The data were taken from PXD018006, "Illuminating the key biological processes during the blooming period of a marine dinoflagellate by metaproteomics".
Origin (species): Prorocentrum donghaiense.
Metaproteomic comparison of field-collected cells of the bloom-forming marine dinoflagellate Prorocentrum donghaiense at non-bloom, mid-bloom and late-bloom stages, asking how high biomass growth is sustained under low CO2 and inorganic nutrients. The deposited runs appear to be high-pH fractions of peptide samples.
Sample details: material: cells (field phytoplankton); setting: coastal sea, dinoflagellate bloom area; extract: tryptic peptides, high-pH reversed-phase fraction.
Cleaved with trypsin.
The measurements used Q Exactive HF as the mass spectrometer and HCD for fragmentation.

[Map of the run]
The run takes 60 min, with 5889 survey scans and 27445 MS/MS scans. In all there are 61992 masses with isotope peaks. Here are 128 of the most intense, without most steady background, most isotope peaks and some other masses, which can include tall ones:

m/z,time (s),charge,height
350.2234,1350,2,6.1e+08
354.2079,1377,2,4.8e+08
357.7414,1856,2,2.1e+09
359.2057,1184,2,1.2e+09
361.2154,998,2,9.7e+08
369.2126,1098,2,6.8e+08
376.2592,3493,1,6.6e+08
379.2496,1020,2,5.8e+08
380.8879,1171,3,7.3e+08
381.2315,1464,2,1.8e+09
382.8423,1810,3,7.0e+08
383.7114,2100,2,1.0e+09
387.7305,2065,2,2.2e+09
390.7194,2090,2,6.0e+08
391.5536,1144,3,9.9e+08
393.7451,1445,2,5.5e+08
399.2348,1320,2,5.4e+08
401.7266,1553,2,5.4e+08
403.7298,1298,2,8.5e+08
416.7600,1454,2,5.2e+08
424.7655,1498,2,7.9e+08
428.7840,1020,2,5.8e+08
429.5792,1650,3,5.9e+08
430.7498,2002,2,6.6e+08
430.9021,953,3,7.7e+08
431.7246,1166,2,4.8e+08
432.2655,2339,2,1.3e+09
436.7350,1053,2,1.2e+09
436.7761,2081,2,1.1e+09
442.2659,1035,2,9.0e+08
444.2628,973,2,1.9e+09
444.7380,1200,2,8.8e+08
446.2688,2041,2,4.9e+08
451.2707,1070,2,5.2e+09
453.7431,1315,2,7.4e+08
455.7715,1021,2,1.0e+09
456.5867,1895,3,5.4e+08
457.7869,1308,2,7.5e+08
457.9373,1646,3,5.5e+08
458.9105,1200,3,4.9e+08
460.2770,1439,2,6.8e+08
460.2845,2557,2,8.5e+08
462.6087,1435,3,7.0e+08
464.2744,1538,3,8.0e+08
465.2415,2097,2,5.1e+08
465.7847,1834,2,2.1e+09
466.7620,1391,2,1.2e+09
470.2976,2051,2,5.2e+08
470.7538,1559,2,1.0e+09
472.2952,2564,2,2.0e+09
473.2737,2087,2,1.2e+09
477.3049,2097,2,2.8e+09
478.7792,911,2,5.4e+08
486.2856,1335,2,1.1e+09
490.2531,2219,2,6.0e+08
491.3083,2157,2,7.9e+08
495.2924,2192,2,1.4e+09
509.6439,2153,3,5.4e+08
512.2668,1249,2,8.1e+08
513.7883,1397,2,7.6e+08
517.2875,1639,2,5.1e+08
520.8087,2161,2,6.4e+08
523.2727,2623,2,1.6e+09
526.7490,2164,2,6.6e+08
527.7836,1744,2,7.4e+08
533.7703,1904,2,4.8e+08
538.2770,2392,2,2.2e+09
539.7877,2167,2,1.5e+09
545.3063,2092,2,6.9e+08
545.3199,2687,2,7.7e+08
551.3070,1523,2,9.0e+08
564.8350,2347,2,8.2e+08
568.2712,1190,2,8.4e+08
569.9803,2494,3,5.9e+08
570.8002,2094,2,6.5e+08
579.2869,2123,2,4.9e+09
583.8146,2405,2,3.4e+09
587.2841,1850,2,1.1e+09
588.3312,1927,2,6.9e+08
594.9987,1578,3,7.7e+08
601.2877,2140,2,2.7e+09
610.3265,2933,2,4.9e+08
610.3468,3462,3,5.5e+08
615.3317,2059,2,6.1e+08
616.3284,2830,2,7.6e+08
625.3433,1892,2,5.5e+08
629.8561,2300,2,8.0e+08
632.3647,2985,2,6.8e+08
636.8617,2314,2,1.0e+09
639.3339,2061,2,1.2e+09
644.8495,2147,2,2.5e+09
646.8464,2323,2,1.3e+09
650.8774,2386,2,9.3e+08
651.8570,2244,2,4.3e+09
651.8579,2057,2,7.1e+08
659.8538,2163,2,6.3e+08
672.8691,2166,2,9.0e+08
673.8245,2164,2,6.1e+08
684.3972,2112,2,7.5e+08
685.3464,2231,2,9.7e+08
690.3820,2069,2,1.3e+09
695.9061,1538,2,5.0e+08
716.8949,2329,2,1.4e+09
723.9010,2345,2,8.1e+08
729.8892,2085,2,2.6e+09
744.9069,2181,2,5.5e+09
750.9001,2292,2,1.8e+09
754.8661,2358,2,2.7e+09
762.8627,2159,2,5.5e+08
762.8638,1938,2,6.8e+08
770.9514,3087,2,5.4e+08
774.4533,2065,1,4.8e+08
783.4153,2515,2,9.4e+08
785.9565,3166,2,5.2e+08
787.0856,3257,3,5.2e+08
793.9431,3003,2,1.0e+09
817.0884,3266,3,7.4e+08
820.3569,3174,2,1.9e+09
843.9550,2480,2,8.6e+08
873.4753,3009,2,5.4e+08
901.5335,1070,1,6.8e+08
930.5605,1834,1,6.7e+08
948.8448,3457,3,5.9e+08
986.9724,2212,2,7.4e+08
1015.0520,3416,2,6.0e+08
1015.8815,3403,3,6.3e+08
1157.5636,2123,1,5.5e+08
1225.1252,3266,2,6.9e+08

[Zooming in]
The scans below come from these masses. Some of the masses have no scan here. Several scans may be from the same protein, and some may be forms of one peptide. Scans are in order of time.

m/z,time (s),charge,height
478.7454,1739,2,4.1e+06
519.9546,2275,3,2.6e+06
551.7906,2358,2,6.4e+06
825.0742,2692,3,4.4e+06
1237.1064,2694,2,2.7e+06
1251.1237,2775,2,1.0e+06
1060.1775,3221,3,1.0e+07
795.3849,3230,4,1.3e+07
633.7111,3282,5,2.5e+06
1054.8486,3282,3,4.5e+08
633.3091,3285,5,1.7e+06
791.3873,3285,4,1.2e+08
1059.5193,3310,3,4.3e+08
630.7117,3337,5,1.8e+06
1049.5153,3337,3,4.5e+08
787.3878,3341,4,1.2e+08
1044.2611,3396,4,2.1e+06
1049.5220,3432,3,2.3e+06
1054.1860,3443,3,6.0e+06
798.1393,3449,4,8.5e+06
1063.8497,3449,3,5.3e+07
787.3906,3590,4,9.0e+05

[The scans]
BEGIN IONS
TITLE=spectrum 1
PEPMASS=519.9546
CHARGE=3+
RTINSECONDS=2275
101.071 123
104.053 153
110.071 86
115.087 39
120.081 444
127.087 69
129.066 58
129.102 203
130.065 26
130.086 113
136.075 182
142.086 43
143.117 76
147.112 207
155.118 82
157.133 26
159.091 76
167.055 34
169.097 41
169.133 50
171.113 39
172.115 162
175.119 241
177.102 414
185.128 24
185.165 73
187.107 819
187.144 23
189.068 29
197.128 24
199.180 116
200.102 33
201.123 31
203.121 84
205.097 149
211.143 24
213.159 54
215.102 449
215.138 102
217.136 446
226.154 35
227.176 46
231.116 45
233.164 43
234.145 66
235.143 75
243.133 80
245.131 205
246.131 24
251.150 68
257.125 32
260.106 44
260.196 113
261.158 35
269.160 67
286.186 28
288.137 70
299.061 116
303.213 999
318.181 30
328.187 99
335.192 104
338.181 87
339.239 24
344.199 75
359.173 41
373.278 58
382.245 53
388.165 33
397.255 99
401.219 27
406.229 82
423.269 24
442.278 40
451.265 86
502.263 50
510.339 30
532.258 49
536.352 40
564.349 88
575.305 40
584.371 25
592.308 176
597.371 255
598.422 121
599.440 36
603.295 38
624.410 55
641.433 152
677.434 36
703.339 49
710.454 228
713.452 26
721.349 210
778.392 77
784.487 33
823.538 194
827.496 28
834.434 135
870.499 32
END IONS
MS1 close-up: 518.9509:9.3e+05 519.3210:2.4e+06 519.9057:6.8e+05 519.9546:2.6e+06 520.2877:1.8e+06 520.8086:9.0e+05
Shortlist:
- MIVMGAQADPK(carb)LLK (prob. 0.75)
From: Peridinin-chlorophyll a-binding protein (PCP, A0A2U8YM09, Prorocentrum donghaiense), if the peptide is right
Fragment ions:
y1	147.11
y2	260.20
y3	373.28
y3++	187.14
y5	641.43
y7	827.50
b2	245.13
b3	344.20
b5	532.26
b6	603.30
y1-H2O	129.10
y1-NH3	130.09
y5-NH3	624.41
a2	217.14
a6	575.31
Q immonium	101.07
M immonium	104.05

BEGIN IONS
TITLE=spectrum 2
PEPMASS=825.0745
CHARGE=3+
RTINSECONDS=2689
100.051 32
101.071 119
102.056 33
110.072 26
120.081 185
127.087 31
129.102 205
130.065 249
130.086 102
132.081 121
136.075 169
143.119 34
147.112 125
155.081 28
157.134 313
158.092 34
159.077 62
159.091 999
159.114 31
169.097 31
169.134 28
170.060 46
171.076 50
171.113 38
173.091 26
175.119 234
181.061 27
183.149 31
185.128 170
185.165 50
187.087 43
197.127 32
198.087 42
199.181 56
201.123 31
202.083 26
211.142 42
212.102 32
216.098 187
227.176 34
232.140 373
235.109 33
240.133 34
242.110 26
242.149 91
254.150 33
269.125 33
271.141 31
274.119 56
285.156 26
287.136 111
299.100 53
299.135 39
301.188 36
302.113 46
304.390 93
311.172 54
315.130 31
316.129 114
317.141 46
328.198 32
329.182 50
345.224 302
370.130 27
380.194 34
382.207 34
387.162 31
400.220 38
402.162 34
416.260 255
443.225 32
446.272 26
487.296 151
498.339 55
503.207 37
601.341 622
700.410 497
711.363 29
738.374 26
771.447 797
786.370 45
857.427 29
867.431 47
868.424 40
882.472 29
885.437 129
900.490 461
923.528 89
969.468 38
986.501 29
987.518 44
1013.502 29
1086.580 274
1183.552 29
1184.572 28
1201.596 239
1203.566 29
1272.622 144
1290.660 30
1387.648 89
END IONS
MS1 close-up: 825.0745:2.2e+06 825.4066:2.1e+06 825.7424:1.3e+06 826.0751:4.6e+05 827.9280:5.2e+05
Shortlist:
- AIGSASGANGVTSQADWEAVNAALGR (prob. 0.99)
From: Peridinin-chlorophyll a-binding protein (PCP, A0A2U8YM09, Prorocentrum donghaiense)
Fragment ions:
y1	175.12
y2	232.14
y3	345.22
y4	416.26
y5	487.30
y6	601.34
y7	700.41
y8	771.45
y9	900.49
y10	1086.58
b2	185.13
b3	242.15
b4	329.18
b5	400.22
b10	786.37
b11	885.44
b12	986.50
b14	1201.60
b15	1272.62
b16	1387.65
y1-NH3	158.09
y3-NH3	328.20
y9-H2O	882.47
b4-H2O	311.17
b5-H2O	382.21
b11-H2O	867.43
b11-NH3	868.42
b12-NH3	969.47
b14-H2O	1183.55
b14-NH3	1184.57
a2	157.13
a4	301.19
int. IG-CO	143.12
int. SA	159.08
int. IG	171.11
int. SQ-H2O	198.09
int. VT	201.12
int. SQ	216.10
int. SQA-H2O	269.13
int. NGV	271.14
int. DW-CO	274.12
int. AVN	285.16
int. SQA	287.14
int. DW	302.11
int. QAD	315.13
int. WE	316.13
int. SQAD	402.16
Q immonium	101.07
E immonium	102.06
W immonium	159.09

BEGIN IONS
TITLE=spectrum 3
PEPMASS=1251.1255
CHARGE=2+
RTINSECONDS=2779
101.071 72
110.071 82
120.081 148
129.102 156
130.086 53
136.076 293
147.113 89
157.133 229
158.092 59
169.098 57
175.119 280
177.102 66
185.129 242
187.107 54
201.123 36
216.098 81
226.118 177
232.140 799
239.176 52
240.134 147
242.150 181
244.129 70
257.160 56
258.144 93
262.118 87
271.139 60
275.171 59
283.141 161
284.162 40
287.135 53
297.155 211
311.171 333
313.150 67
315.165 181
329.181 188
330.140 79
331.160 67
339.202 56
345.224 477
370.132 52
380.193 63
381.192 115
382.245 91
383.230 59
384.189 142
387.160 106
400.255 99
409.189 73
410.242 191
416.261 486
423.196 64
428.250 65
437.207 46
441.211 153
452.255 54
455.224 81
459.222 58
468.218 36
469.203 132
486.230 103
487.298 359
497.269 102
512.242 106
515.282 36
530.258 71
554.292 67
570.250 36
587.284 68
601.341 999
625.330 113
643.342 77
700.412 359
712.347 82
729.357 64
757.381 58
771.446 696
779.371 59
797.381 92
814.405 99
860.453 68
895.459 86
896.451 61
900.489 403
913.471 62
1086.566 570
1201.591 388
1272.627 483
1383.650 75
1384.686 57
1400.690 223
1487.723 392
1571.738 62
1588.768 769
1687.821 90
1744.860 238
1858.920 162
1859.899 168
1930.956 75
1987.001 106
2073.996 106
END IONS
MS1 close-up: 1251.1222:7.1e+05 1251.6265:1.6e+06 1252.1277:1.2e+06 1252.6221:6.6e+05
Shortlist: unknown

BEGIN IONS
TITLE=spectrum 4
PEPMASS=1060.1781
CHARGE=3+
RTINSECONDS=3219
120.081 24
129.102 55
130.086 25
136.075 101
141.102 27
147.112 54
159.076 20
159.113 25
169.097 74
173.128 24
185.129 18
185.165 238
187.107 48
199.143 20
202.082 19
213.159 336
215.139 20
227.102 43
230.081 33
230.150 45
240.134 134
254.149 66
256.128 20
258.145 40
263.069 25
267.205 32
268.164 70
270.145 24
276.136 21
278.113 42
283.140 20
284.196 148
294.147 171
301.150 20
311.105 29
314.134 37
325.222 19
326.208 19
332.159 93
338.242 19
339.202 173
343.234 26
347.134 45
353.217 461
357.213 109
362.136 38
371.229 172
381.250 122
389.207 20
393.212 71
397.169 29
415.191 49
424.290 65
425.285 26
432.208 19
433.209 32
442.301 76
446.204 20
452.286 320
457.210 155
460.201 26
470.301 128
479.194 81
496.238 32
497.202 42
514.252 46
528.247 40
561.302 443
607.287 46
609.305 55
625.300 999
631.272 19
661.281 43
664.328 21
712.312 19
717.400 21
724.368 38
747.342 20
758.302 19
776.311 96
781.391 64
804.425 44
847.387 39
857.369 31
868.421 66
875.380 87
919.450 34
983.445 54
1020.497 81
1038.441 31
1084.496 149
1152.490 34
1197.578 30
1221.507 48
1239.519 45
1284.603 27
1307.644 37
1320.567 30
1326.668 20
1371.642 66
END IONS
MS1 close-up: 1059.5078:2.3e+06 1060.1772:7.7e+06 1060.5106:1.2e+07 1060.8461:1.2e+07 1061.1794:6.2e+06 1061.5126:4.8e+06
Shortlist:
- VIASVPESTVM(ox)DVYNSVSSITDSGVPAYM(ox)K (prob. 0.99)
From: Peridinin-chlorophyll a-binding protein (PCP, A0A2U8YM09, Prorocentrum donghaiense)
Fragment ions:
y1	147.11
y2	294.15
y3	457.21
y4	528.25
y5	625.30
y6	724.37
y7	781.39
y8	868.42
y9	983.45
y10	1084.50
y11	1197.58
y12	1284.60
y13	1371.64
b2	213.16
b3	284.20
b4	371.23
b5	470.30
y1-H2O	129.10
y1-NH3	130.09
y2-CH4SO	230.15
y2-H2O	276.14
y3-CH4SO	393.21
y5-CH4SO	561.30
y8-CH4SO	804.43
y9-CH4SO	919.45
y10-CH4SO	1020.50
y13-CH4SO	1307.64
b4-H2O	353.22
b5-H2O	452.29
b13-H2O	1326.67
a2	185.17
a4	343.23
a5	442.30
int. PA-CO	141.10
int. AS	159.08
int. SV-CO	159.11
int. PA	169.10
int. IA	185.13
int. SV	187.11
int. NS	202.08
int. IT	215.14
int. PE	227.10
int. ASV-H2O	240.13
int. GVP	254.15
int. ASV	258.15
int. M(ox)D	263.07
int. VPA	268.16
int. YN	278.11
int. NSV-H2O	283.14
int. NSV	301.15
int. YM(ox)	311.11
int. PES	314.13
int. PAY	332.16
int. VM(ox)D	362.14
int. PAYM(ox)	479.19
int. PESTV	514.25
int. PESTVM(ox)	661.28
Y immonium	136.08

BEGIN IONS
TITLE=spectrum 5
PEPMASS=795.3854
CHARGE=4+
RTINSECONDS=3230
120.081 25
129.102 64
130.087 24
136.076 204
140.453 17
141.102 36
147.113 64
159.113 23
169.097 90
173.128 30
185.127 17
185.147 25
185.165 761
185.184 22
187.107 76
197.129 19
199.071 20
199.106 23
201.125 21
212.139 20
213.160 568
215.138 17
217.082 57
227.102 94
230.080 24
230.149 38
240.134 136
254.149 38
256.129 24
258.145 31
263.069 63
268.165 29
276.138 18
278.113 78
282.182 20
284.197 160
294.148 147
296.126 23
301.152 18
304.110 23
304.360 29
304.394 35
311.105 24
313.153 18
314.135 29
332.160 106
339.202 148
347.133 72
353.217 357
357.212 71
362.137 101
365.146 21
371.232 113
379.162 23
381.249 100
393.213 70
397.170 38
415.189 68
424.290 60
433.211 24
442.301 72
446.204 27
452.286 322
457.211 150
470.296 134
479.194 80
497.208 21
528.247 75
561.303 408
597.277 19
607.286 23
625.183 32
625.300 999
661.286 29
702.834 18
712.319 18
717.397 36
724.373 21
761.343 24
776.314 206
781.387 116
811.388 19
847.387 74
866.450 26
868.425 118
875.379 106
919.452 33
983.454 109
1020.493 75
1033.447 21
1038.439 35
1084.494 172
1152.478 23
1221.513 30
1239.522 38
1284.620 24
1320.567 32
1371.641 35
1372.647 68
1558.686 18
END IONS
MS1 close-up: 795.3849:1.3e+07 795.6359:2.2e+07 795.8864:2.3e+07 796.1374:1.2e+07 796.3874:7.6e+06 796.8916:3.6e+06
The same neutral mass as scan 4, at another charge and at about the same time. Recurring here: scan 4's y5, y6, y7, y8, y9, y10, y12 and y13.
Shortlist:
- VIASVPESTVM(ox)DVYNSVSSITDSGVPAYM(ox)K (prob. 0.99)
From: Peridinin-chlorophyll a-binding protein (PCP, A0A2U8YM09, Prorocentrum donghaiense)
Fragment ions:
y1	147.11
y2	294.15
y3	457.21
y4	528.25
y5	625.30
y5++	313.15
y6	724.37
y7	781.39
y8	868.43
y9	983.45
y10	1084.49
y12	1284.62
y13	1371.64
b2	213.16
b3	284.20
b4	371.23
b5	470.30
y1-H2O	129.10
y1-NH3	130.09
y2-CH4SO	230.15
y2-H2O	276.14
y3-CH4SO	393.21
y5-CH4SO	561.30
y7-CH4SO	717.40
y9-CH4SO	919.45
y10-CH4SO	1020.49
b4-H2O	353.22
b5-H2O	452.29
b9-H2O	866.45
a2	185.17
a5	442.30
int. PA-CO	141.10
int. SV-CO	159.11
int. PA	169.10
int. TV-CO	173.13
int. IA	185.13
int. SV	187.11
int. VP	197.13
int. ES-H2O	199.07
int. PE-CO	199.11
int. TV	201.13
int. IT	215.14
int. ES	217.08
int. PE	227.10
int. ASV-H2O	240.13
int. GVP	254.15
int. ASV	258.15
int. M(ox)D	263.07
int. VPA	268.17
int. YN	278.11
int. PES-H2O	296.13
int. NSV	301.15
int. YM(ox)	311.11
int. PES	314.14
int. PAY	332.16
int. YNS-H2O	347.13
int. VM(ox)D	362.14
int. YNS	365.15
int. PAYM(ox)	479.19
int. PESTVM(ox)	661.29
Y immonium	136.08

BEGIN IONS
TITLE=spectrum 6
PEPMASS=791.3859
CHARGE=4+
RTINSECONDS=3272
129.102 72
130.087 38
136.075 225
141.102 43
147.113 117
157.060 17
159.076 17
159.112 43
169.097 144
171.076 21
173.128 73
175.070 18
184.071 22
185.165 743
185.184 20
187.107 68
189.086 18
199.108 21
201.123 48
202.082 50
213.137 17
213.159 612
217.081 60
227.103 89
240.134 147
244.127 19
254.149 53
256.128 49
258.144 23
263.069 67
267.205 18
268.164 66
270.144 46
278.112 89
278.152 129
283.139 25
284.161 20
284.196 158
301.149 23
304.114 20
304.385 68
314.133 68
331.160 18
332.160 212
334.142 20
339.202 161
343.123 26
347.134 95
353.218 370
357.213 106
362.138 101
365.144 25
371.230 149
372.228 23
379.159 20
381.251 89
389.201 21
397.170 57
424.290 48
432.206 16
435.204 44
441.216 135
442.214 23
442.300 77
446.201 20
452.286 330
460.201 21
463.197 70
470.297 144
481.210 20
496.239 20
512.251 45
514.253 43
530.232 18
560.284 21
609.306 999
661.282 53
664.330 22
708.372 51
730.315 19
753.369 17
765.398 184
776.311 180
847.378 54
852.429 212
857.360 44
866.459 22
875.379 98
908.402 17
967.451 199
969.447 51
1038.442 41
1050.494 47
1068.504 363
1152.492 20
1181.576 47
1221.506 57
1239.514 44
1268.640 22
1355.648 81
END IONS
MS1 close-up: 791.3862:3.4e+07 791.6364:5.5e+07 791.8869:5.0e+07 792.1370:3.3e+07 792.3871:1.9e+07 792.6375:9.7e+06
Compared with scan 4, the neutral mass is about 16.00 Da lighter. Shared peaks include that scan's b2, b3, b4, b5 and y1. Moved by the same mass: that scan's y2 to 278.15, y3 to 441.22, y4 to 512.25, y5 to 609.31, y6 to 708.37.
Shortlist:
- VIASVPESTVM(ox)DVYNSVSSITDSGVPAYMK (prob. 0.99)
From: Peridinin-chlorophyll a-binding protein (PCP, A0A2U8YM09, Prorocentrum donghaiense)
Fragment ions:
y1	147.11
y2	278.15
y3	441.22
y4	512.25
y5	609.31
y6	708.37
y7	765.40
y8	852.43
y9	967.45
y10	1068.50
y11	1181.58
y13	1355.65
b2	213.16
b3	284.20
b4	371.23
b5	470.30
y1-H2O	129.10
y1-NH3	130.09
y10-H2O	1050.49
b4-H2O	353.22
b5-H2O	452.29
b9-H2O	866.46
a2	185.17
a5	442.30
int. PA-CO	141.10
int. SS-H2O	157.06
int. AS	159.08
int. SV-CO	159.11
int. PA	169.10
int. ST-H2O	171.08
int. TV-CO	173.13
int. SS	175.07
int. NS-H2O	184.07
int. SV	187.11
int. ST	189.09
int. PE-CO	199.11
int. TV	201.12
int. NS	202.08
int. ES	217.08
int. PE	227.10
int. ASV-H2O	240.13
int. SGV	244.13
int. GVP	254.15
int. ASV	258.14
int. M(ox)D	263.07
int. VPA	268.16
int. YN	278.11
int. NSV-H2O	283.14
int. SVP	284.16
int. NSV	301.15
int. TDS	304.11
int. PES	314.13
int. PAY	332.16
int. YNS-H2O	347.13
int. VM(ox)D	362.14
int. YNS	365.14
int. SSIT	389.20
int. PAYM	463.20
int. PESTV	514.25
int. PESTVM(ox)	661.28
Y immonium	136.08

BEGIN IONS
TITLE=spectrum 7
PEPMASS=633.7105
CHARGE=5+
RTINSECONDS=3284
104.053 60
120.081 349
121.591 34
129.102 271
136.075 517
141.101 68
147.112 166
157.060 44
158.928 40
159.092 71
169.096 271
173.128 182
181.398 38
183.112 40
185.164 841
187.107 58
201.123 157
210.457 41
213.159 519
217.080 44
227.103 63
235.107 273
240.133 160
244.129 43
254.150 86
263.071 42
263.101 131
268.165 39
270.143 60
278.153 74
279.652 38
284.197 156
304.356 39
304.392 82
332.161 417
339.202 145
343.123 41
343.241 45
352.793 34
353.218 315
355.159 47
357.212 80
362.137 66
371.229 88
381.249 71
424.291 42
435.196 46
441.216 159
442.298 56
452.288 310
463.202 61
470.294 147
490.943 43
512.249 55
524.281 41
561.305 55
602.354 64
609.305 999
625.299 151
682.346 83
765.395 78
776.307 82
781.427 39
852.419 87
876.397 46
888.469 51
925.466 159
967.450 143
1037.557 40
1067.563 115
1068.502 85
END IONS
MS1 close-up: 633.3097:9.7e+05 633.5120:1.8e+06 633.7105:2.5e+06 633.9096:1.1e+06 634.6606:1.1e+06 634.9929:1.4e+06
Shortlist:
- VIASVPESTVM(ox)DVYNSVSSITDSGVPAYMK isolated at M+2 (prob. 0.75)
- VIASVPESTVM(ox)DVYN(deam)SVSSITDSGVPAYMK isolated at M+1 (prob. 0.05)
- VIASVP(ox)ESTVMDVYNSVSSITDSGVPAYMK isolated at M+2 (prob. 0.05)
From: Peridinin-chlorophyll a-binding protein (PCP, A0A2U8YM09, Prorocentrum donghaiense)
Fragment ions under the best match:
y1	147.11
y2	278.15
y3	441.22
y4	512.25
y5	609.31
y7	765.40
y8	852.42
y9	967.45
y10	1068.50
b2	213.16
b3	284.20
b4	371.23
b5	470.29
y1-H2O	129.10
b4-H2O	353.22
b5-H2O	452.29
a2	185.16
a5	442.30
int. PA-CO	141.10
int. PA	169.10
int. TV-CO	173.13
int. TV-H2O	183.11
int. SV	187.11
int. TV	201.12
int. ES	217.08
int. PE	227.10
int. AY	235.11
int. SGV	244.13
int. GVP	254.15
int. M(ox)D	263.07
int. VPA	268.17
int. PAY	332.16
int. VM(ox)D	362.14
int. PAYM	463.20
M immonium	104.05
Y immonium	136.08

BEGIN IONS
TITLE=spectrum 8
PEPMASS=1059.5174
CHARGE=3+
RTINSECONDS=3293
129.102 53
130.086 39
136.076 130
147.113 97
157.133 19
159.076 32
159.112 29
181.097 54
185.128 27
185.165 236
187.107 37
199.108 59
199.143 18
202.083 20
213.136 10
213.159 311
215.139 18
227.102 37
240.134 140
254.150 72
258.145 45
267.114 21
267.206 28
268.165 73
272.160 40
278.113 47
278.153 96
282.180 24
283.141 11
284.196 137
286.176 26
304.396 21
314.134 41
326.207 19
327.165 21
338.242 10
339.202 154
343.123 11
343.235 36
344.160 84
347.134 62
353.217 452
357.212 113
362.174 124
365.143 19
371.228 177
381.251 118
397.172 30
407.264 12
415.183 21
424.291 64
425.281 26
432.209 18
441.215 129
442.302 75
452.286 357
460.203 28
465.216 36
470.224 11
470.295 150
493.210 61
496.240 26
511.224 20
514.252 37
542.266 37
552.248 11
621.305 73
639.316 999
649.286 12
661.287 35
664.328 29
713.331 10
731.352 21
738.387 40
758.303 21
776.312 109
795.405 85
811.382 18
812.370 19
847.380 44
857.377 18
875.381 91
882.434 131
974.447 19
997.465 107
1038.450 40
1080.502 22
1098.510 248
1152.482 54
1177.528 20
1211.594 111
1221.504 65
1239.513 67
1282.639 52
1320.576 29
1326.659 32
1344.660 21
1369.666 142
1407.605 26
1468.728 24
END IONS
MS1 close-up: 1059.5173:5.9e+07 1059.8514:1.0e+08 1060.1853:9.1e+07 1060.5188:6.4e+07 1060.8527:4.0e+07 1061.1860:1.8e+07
Shortlist: unidentified

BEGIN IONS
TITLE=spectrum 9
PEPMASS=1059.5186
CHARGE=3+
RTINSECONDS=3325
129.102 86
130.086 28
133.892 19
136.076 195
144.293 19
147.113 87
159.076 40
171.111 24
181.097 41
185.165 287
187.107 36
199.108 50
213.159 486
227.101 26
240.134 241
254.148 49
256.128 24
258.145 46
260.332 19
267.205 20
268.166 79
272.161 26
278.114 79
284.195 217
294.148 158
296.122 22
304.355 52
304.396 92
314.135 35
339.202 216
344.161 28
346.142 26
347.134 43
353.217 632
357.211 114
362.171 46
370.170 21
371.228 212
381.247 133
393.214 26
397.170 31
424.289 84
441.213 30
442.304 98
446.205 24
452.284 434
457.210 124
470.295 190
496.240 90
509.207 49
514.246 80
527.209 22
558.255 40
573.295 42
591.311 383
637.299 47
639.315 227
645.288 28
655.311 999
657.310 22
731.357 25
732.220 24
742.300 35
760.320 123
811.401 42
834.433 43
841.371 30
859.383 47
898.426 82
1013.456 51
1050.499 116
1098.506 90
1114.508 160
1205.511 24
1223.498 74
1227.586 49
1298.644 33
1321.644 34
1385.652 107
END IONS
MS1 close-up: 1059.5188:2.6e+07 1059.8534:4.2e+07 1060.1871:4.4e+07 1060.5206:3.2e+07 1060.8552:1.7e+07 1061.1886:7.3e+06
Shortlist: unknown

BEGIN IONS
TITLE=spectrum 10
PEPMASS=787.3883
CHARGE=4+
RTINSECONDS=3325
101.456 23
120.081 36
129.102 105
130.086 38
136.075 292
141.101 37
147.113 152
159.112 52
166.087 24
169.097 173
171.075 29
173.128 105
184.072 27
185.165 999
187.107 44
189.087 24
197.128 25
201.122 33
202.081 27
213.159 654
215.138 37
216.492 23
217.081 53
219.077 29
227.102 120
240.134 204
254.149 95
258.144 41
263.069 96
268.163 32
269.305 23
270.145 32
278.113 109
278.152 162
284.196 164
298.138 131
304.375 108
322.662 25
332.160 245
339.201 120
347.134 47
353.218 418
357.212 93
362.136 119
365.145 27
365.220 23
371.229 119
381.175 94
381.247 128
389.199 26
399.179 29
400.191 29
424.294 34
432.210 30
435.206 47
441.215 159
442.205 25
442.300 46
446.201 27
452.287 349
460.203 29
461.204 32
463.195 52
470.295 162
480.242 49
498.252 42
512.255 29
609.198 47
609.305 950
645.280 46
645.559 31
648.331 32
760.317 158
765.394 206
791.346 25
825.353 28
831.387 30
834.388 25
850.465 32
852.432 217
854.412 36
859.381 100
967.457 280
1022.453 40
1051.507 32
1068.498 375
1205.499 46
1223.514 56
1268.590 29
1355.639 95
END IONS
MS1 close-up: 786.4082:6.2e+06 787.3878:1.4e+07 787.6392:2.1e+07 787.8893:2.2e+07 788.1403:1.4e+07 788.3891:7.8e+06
Against scan 6, the neutral mass is about 15.99 Da lighter. The peaks in common include that scan's y3, y4, y5, y7, y8, y9, y10 and y13.
Shortlist:
- VIASVPESTVMDVYNSVSSITDSGVPAYMK (prob. 0.90)
From: Peridinin-chlorophyll a-binding protein (PCP, A0A2U8YM09, Prorocentrum donghaiense)
Fragment ions:
y1	147.11
y2	278.15
y3	441.22
y4	512.26
y5	609.31
y7	765.39
y8	852.43
y9	967.46
y10	1068.50
y13	1355.64
b2	213.16
b3	284.20
b4	371.23
b5	470.30
y1-H2O	129.10
y1-NH3	130.09
b4-H2O	353.22
b5-H2O	452.29
a2	185.17
a5	442.30
int. PA-CO	141.10
int. SV-CO	159.11
int. PA	169.10
int. ST-H2O	171.08
int. TV-CO	173.13
int. NS-H2O	184.07
int. SV	187.11
int. ST	189.09
int. VP	197.13
int. TV	201.12
int. NS	202.08
int. IT	215.14
int. ES	217.08
int. PE	227.10
int. ASV-H2O	240.13
int. GVP	254.15
int. ASV	258.14
int. VPA	268.16
int. YN	278.11
int. TVM	332.16
int. YNS-H2O	347.13
int. YNS	365.15
int. SSIT	389.20
Y immonium	136.08

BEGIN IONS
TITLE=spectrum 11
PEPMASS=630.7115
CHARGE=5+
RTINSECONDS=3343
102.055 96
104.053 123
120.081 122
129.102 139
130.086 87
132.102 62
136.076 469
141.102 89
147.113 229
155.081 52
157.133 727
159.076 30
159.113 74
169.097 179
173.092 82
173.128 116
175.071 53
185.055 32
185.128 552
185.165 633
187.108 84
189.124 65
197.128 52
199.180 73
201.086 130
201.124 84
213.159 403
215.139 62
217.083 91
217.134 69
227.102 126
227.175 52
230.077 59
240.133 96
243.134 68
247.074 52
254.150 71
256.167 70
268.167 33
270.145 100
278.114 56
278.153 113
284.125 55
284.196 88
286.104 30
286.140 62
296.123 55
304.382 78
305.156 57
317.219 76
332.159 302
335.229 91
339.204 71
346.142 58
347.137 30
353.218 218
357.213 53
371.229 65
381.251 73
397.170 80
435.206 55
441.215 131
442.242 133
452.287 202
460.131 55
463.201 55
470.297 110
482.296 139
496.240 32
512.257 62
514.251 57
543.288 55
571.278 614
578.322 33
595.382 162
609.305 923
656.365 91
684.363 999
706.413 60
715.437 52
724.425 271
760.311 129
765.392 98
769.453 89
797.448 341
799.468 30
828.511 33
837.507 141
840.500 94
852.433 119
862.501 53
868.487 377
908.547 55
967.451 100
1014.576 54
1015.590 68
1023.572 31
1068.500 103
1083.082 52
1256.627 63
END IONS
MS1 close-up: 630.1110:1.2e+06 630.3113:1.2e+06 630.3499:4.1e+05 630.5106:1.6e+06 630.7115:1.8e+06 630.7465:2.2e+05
Shortlist:
- VIASVPESTVMDVYNSVSSITDSGVPAYMK isolated at M+3 (prob. 0.70)
- VIASVPESTVMDVYN(deam)SVSSITDSGVPAYMK isolated at M+2 (prob. 0.20)
From: Peridinin-chlorophyll a-binding protein (PCP, A0A2U8YM09, Prorocentrum donghaiense)
Fragment ions under the best match:
y1	147.11
y2	278.15
y3	441.22
y4	512.26
y5	609.31
y5++	305.16
y7	765.39
y8	852.43
y9	967.45
y10	1068.50
b2	213.16
b3	284.20
b4	371.23
b5	470.30
y1-H2O	129.10
y1-NH3	130.09
b4-H2O	353.22
b5-H2O	452.29
a2	185.17
int. GVP	254.15
int. VPA	268.17
int. PAY	332.16
int. VMD	346.14
int. PAYM	463.20
int. PESTV	514.25
E immonium	102.06
M immonium	104.05
Y immonium	136.08

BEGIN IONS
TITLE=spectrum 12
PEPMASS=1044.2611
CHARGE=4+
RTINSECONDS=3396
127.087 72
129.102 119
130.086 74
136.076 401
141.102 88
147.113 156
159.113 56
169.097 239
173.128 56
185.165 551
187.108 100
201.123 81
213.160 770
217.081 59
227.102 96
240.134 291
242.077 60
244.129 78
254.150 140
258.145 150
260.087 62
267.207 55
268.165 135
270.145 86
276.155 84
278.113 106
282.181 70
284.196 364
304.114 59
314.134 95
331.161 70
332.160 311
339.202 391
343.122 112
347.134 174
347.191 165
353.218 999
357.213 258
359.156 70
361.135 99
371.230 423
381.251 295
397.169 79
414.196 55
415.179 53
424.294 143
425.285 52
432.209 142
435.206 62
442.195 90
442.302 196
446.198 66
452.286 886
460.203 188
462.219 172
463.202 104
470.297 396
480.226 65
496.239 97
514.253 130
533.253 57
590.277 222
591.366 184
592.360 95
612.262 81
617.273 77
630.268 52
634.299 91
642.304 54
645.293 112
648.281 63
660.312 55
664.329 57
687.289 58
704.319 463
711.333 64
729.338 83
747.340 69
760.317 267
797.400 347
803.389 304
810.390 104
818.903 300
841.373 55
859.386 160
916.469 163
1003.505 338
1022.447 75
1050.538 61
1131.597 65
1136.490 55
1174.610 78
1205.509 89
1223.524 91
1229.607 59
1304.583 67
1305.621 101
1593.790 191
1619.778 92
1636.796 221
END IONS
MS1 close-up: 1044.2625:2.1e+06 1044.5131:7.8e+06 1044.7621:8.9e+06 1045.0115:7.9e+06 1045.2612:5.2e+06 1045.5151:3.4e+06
Shortlist:
- VIASVPESTVMDVYNSVSSITDSGVPAYMK(carb)SLVNGADAEK (prob. 0.40)
From: Peridinin-chlorophyll a-binding protein (PCP, A0A2U8YM09, Prorocentrum donghaiense), if the peptide is right
Fragment ions:
y1	147.11
y2	276.16
y3	347.19
y4	462.22
y5	533.25
y6	590.28
y7	704.32
y8	803.39
y9	916.47
y10	1003.51
y11	1174.61
y15	1636.80
y15++	818.90
b2	213.16
b3	284.20
b4	371.23
b5	470.30
b12	1229.61
y1-H2O	129.10
y1-NH3	130.09
y2-H2O	258.15
y7-NH3	687.29
y15-NH3	1619.78
y15-NH3++	810.39
b4-H2O	353.22
b5-H2O	452.29
a2	185.17
a5	442.30
int. PA-CO	141.10
int. SV-CO	159.11
int. PA	169.10
int. TV-CO	173.13
int. SV	187.11
int. TV	201.12
int. ES	217.08
int. PE	227.10
int. DSG-H2O	242.08
int. SGV	244.13
int. GVP	254.15
int. DSG	260.09
int. VPA	268.17
int. YN	278.11
int. TDS	304.11
int. PES	314.13
int. PAY	332.16
int. DSGV	359.16
int. TDSG	361.14
int. PEST	415.18
int. PAYM	463.20
int. PESTV	514.25
int. PAYMK(carb)	634.30
int. PESTVM	645.29
Y immonium	136.08

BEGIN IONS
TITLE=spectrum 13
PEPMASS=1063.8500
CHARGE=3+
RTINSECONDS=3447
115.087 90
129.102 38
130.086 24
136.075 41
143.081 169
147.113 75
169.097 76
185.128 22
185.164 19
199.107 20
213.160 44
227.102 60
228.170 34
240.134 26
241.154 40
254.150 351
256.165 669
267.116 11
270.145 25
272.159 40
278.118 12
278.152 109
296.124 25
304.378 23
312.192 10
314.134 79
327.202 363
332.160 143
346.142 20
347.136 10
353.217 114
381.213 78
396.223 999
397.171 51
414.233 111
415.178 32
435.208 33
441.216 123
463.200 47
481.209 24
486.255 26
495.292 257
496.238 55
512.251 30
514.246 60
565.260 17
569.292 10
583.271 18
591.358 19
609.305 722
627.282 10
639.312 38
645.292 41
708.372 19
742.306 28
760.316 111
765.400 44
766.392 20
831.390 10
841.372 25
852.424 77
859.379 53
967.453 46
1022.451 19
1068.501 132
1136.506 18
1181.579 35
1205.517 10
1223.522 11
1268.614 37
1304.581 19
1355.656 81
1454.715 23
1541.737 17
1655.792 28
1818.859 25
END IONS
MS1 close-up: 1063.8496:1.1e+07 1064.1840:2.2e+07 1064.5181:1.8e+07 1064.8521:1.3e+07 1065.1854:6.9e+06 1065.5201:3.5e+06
Compared with scan 10, this peptide measures about 43.00 Da heavier. Recurring here: that scan's y3, y4, y5, y7, y8, y9, y10 and y13. Shifted by that mass: scan 10's b2 to 256.17, b3 to 327.20, b4 to 414.23.
Shortlist:
- (carb)-VIASVPESTVMDVYNSVSSITDSGVPAYMK (prob. 0.90)
From: Peridinin-chlorophyll a-binding protein (PCP, A0A2U8YM09, Prorocentrum donghaiense)
Fragment ions:
y1	147.11
y2	278.15
y3	441.22
y4	512.25
y5	609.31
y6	708.37
y7	765.40
y8	852.42
y9	967.45
y10	1068.50
y11	1181.58
y12	1268.61
y13	1355.66
y14	1454.72
y15	1541.74
y16	1655.79
y17	1818.86
b1	143.08
b2	256.17
b3	327.20
b4	414.23
y1-H2O	129.10
y1-NH3	130.09
b4-H2O	396.22
b5-H2O	495.29
a1	115.09
a2	228.17
int. PA	169.10
int. IA	185.13
int. PE-CO	199.11
int. PE	227.10
int. GVP	254.15
int. IAS	272.16
int. PES-H2O	296.12
int. PES	314.13
int. PAY	332.16
int. VMD	346.14
int. PEST	415.18
int. PAYM	463.20
int. PESTV	514.25
int. PESTVM	645.29
Y immonium	136.08

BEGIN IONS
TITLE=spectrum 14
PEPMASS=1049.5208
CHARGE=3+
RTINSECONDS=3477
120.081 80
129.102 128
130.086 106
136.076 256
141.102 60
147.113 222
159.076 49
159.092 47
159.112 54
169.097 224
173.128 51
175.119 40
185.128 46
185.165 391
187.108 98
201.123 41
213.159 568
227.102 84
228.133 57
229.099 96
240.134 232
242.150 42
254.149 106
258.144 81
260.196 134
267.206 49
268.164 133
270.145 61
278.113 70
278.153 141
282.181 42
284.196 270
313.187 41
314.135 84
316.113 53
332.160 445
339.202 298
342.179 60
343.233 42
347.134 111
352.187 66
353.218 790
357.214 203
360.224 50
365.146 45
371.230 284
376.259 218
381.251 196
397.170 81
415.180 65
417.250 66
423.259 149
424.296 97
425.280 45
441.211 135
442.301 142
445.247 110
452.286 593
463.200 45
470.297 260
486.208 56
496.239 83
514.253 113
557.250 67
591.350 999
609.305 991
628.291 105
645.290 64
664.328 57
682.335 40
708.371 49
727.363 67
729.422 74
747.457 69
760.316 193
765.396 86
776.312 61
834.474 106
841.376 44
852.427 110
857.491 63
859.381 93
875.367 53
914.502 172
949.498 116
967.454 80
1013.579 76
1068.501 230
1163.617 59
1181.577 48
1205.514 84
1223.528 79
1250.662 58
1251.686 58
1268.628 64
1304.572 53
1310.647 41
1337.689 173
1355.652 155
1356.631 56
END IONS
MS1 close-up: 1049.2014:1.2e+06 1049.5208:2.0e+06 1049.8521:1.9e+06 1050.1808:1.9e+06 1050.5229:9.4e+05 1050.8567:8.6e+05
Same neutral mass as scan 10, in a different charge state, but 3 min later. The peaks in common include scan 10's y1, y2, y5, y7, y8, y9, y10 and y13.
Shortlist:
- VIASVPESTVMDVYNSVSSITDSGVPAYMK (prob. 0.90)
From: Peridinin-chlorophyll a-binding protein (PCP, A0A2U8YM09, Prorocentrum donghaiense)
Fragment ions:
y1	147.11
y2	278.15
y5	609.31
y6	708.37
y7	765.40
y8	852.43
y9	967.45
y10	1068.50
y11	1181.58
y12	1268.63
y13	1355.65
b2	213.16
b3	284.20
b4	371.23
b5	470.30
y1-H2O	129.10
y1-NH3	130.09
b4-H2O	353.22
b5-H2O	452.29
a2	185.17
a4	343.23
a5	442.30
int. PA-CO	141.10
int. AS	159.08
int. SV-CO	159.11
int. PA	169.10
int. TV-CO	173.13
int. IA	185.13
int. SV	187.11
int. TV	201.12
int. PE	227.10
int. ASV-H2O	240.13
int. GVP	254.15
int. ASV	258.14
int. VPA	268.16
int. YN	278.11
int. PES	314.14
int. PAY	332.16
int. YNS-H2O	347.13
int. YNS	365.15
int. PEST	415.18
int. PAYM	463.20
int. PESTV	514.25
int. PESTVM	645.29
Y immonium	136.08

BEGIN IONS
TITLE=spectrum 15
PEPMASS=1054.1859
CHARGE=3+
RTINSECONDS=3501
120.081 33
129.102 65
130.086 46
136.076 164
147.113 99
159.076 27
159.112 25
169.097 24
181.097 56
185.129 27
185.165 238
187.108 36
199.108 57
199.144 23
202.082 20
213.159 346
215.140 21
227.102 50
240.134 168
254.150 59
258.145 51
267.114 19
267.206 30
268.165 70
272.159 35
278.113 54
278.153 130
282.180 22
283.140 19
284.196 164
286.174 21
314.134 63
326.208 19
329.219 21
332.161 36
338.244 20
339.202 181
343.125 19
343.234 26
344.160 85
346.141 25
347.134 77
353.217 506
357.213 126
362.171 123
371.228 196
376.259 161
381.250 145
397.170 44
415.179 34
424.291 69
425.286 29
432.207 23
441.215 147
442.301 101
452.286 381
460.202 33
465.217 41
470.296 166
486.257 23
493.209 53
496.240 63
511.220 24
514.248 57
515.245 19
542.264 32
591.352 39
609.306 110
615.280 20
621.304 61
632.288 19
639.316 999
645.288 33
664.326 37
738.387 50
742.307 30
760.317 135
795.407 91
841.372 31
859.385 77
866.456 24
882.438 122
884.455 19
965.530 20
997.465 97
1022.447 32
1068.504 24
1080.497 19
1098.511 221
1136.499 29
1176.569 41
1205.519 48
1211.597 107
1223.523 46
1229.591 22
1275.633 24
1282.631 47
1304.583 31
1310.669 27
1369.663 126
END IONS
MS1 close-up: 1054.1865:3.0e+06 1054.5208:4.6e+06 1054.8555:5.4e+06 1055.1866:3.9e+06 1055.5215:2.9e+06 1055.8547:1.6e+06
Shortlist: no peptide assigned

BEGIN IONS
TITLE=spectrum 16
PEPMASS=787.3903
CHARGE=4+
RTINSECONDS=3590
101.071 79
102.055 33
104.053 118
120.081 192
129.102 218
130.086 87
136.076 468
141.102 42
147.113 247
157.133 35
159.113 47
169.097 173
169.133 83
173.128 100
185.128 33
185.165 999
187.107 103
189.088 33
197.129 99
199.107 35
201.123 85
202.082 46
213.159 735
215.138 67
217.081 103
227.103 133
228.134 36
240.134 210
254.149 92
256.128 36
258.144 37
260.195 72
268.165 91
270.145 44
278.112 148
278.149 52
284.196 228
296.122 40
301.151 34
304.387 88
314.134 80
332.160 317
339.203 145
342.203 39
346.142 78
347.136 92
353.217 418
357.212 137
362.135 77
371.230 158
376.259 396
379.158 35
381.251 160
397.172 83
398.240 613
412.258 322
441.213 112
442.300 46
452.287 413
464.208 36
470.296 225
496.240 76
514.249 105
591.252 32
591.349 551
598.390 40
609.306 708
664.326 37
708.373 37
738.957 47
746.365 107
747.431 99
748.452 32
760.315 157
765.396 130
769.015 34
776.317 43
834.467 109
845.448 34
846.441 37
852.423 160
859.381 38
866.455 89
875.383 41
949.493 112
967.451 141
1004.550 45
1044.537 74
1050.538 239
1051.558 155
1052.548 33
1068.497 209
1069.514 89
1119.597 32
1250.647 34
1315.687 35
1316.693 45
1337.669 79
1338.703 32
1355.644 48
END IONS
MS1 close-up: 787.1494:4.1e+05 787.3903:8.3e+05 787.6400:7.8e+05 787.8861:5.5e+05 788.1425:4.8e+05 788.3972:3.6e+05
Same precursor as scan 10, but 4 min later. Shared peaks include that scan's y2, y3, y5, y7, y8, y9, y10 and y13.
Shortlist:
- VIASVPESTVMDVYNSVSSITDSGVPAYMK (prob. 0.90)
From: Peridinin-chlorophyll a-binding protein (PCP, A0A2U8YM09, Prorocentrum donghaiense)
Fragment ions:
y1	147.11
y2	278.15
y3	441.21
y5	609.31
y6	708.37
y7	765.40
y8	852.42
y9	967.45
y10	1068.50
y13	1355.64
b2	213.16
b3	284.20
b4	371.23
b5	470.30
y1-H2O	129.10
y1-NH3	130.09
b4-H2O	353.22
b5-H2O	452.29
b9-H2O	866.46
a2	185.17
a5	442.30
int. PA-CO	141.10
int. IA-CO	157.13
int. SV-CO	159.11
int. PA	169.10
int. VP-CO	169.13
int. TV-CO	173.13
int. IA	185.13
int. SV	187.11
int. ST	189.09
int. VP	197.13
int. PE-CO	199.11
int. TV	201.12
int. NS	202.08
int. IT	215.14
int. ES	217.08
int. PE	227.10
int. ASV-H2O	240.13
int. GVP	254.15
int. ASV	258.14
int. VPA	268.17
int. YN	278.11
int. PES-H2O	296.12
int. NSV	301.15
int. PES	314.13
int. TVM	332.16
int. VMD	346.14
int. PESTV	514.25
E immonium	102.06
M immonium	104.05
Y immonium	136.08

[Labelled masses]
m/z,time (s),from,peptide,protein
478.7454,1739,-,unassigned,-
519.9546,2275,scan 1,MIVMGAQADPK(carb)LLK (uncertain),"PCP, if the peptide is right"
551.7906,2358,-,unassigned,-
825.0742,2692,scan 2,AIGSASGANGVTSQADWEAVNAALGR,PCP
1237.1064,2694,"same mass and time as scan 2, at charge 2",AIGSASGANGVTSQADWEAVNAALGR,PCP
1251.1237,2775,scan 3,unassigned,-
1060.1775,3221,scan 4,VIASVPESTVM(ox)DVYNSVSSITDSGVPAYM(ox)K,PCP
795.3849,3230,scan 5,VIASVPESTVM(ox)DVYNSVSSITDSGVPAYM(ox)K,PCP
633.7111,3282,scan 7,VIASVPESTVM(ox)DVYNSVSSITDSGVPAYMK isolated at M+2 (modification uncertain),PCP
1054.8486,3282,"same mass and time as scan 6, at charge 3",VIASVPESTVM(ox)DVYNSVSSITDSGVPAYMK,PCP
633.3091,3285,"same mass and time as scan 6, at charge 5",VIASVPESTVM(ox)DVYNSVSSITDSGVPAYMK,PCP
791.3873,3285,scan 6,VIASVPESTVM(ox)DVYNSVSSITDSGVPAYMK,PCP
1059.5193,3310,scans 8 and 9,unassigned,-
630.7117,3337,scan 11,VIASVPESTVMDVYNSVSSITDSGVPAYMK isolated at M+3 (uncertain),PCP
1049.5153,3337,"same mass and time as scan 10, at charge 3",VIASVPESTVMDVYNSVSSITDSGVPAYMK,PCP
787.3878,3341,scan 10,VIASVPESTVMDVYNSVSSITDSGVPAYMK,PCP
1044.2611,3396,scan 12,VIASVPESTVMDVYNSVSSITDSGVPAYMK(carb)SLVNGADAEK (only a guess),"PCP, if the peptide is right"
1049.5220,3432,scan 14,VIASVPESTVMDVYNSVSSITDSGVPAYMK,PCP
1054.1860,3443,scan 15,unassigned,-
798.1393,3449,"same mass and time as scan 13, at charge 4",(carb)-VIASVPESTVMDVYNSVSSITDSGVPAYMK,PCP
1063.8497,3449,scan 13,(carb)-VIASVPESTVMDVYNSVSSITDSGVPAYMK,PCP
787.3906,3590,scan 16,VIASVPESTVMDVYNSVSSITDSGVPAYMK,PCP

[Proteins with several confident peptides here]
- Scans 2, 4, 5, 6, 7, 10, 11, 13, 14 and 16: 2 peptides of Peridinin-chlorophyll a-binding protein (PCP, A0A2U8YM09, Prorocentrum donghaiense). These scans cover residues 122-177 of its 365 residues. Scans 1 and 12 may belong here too.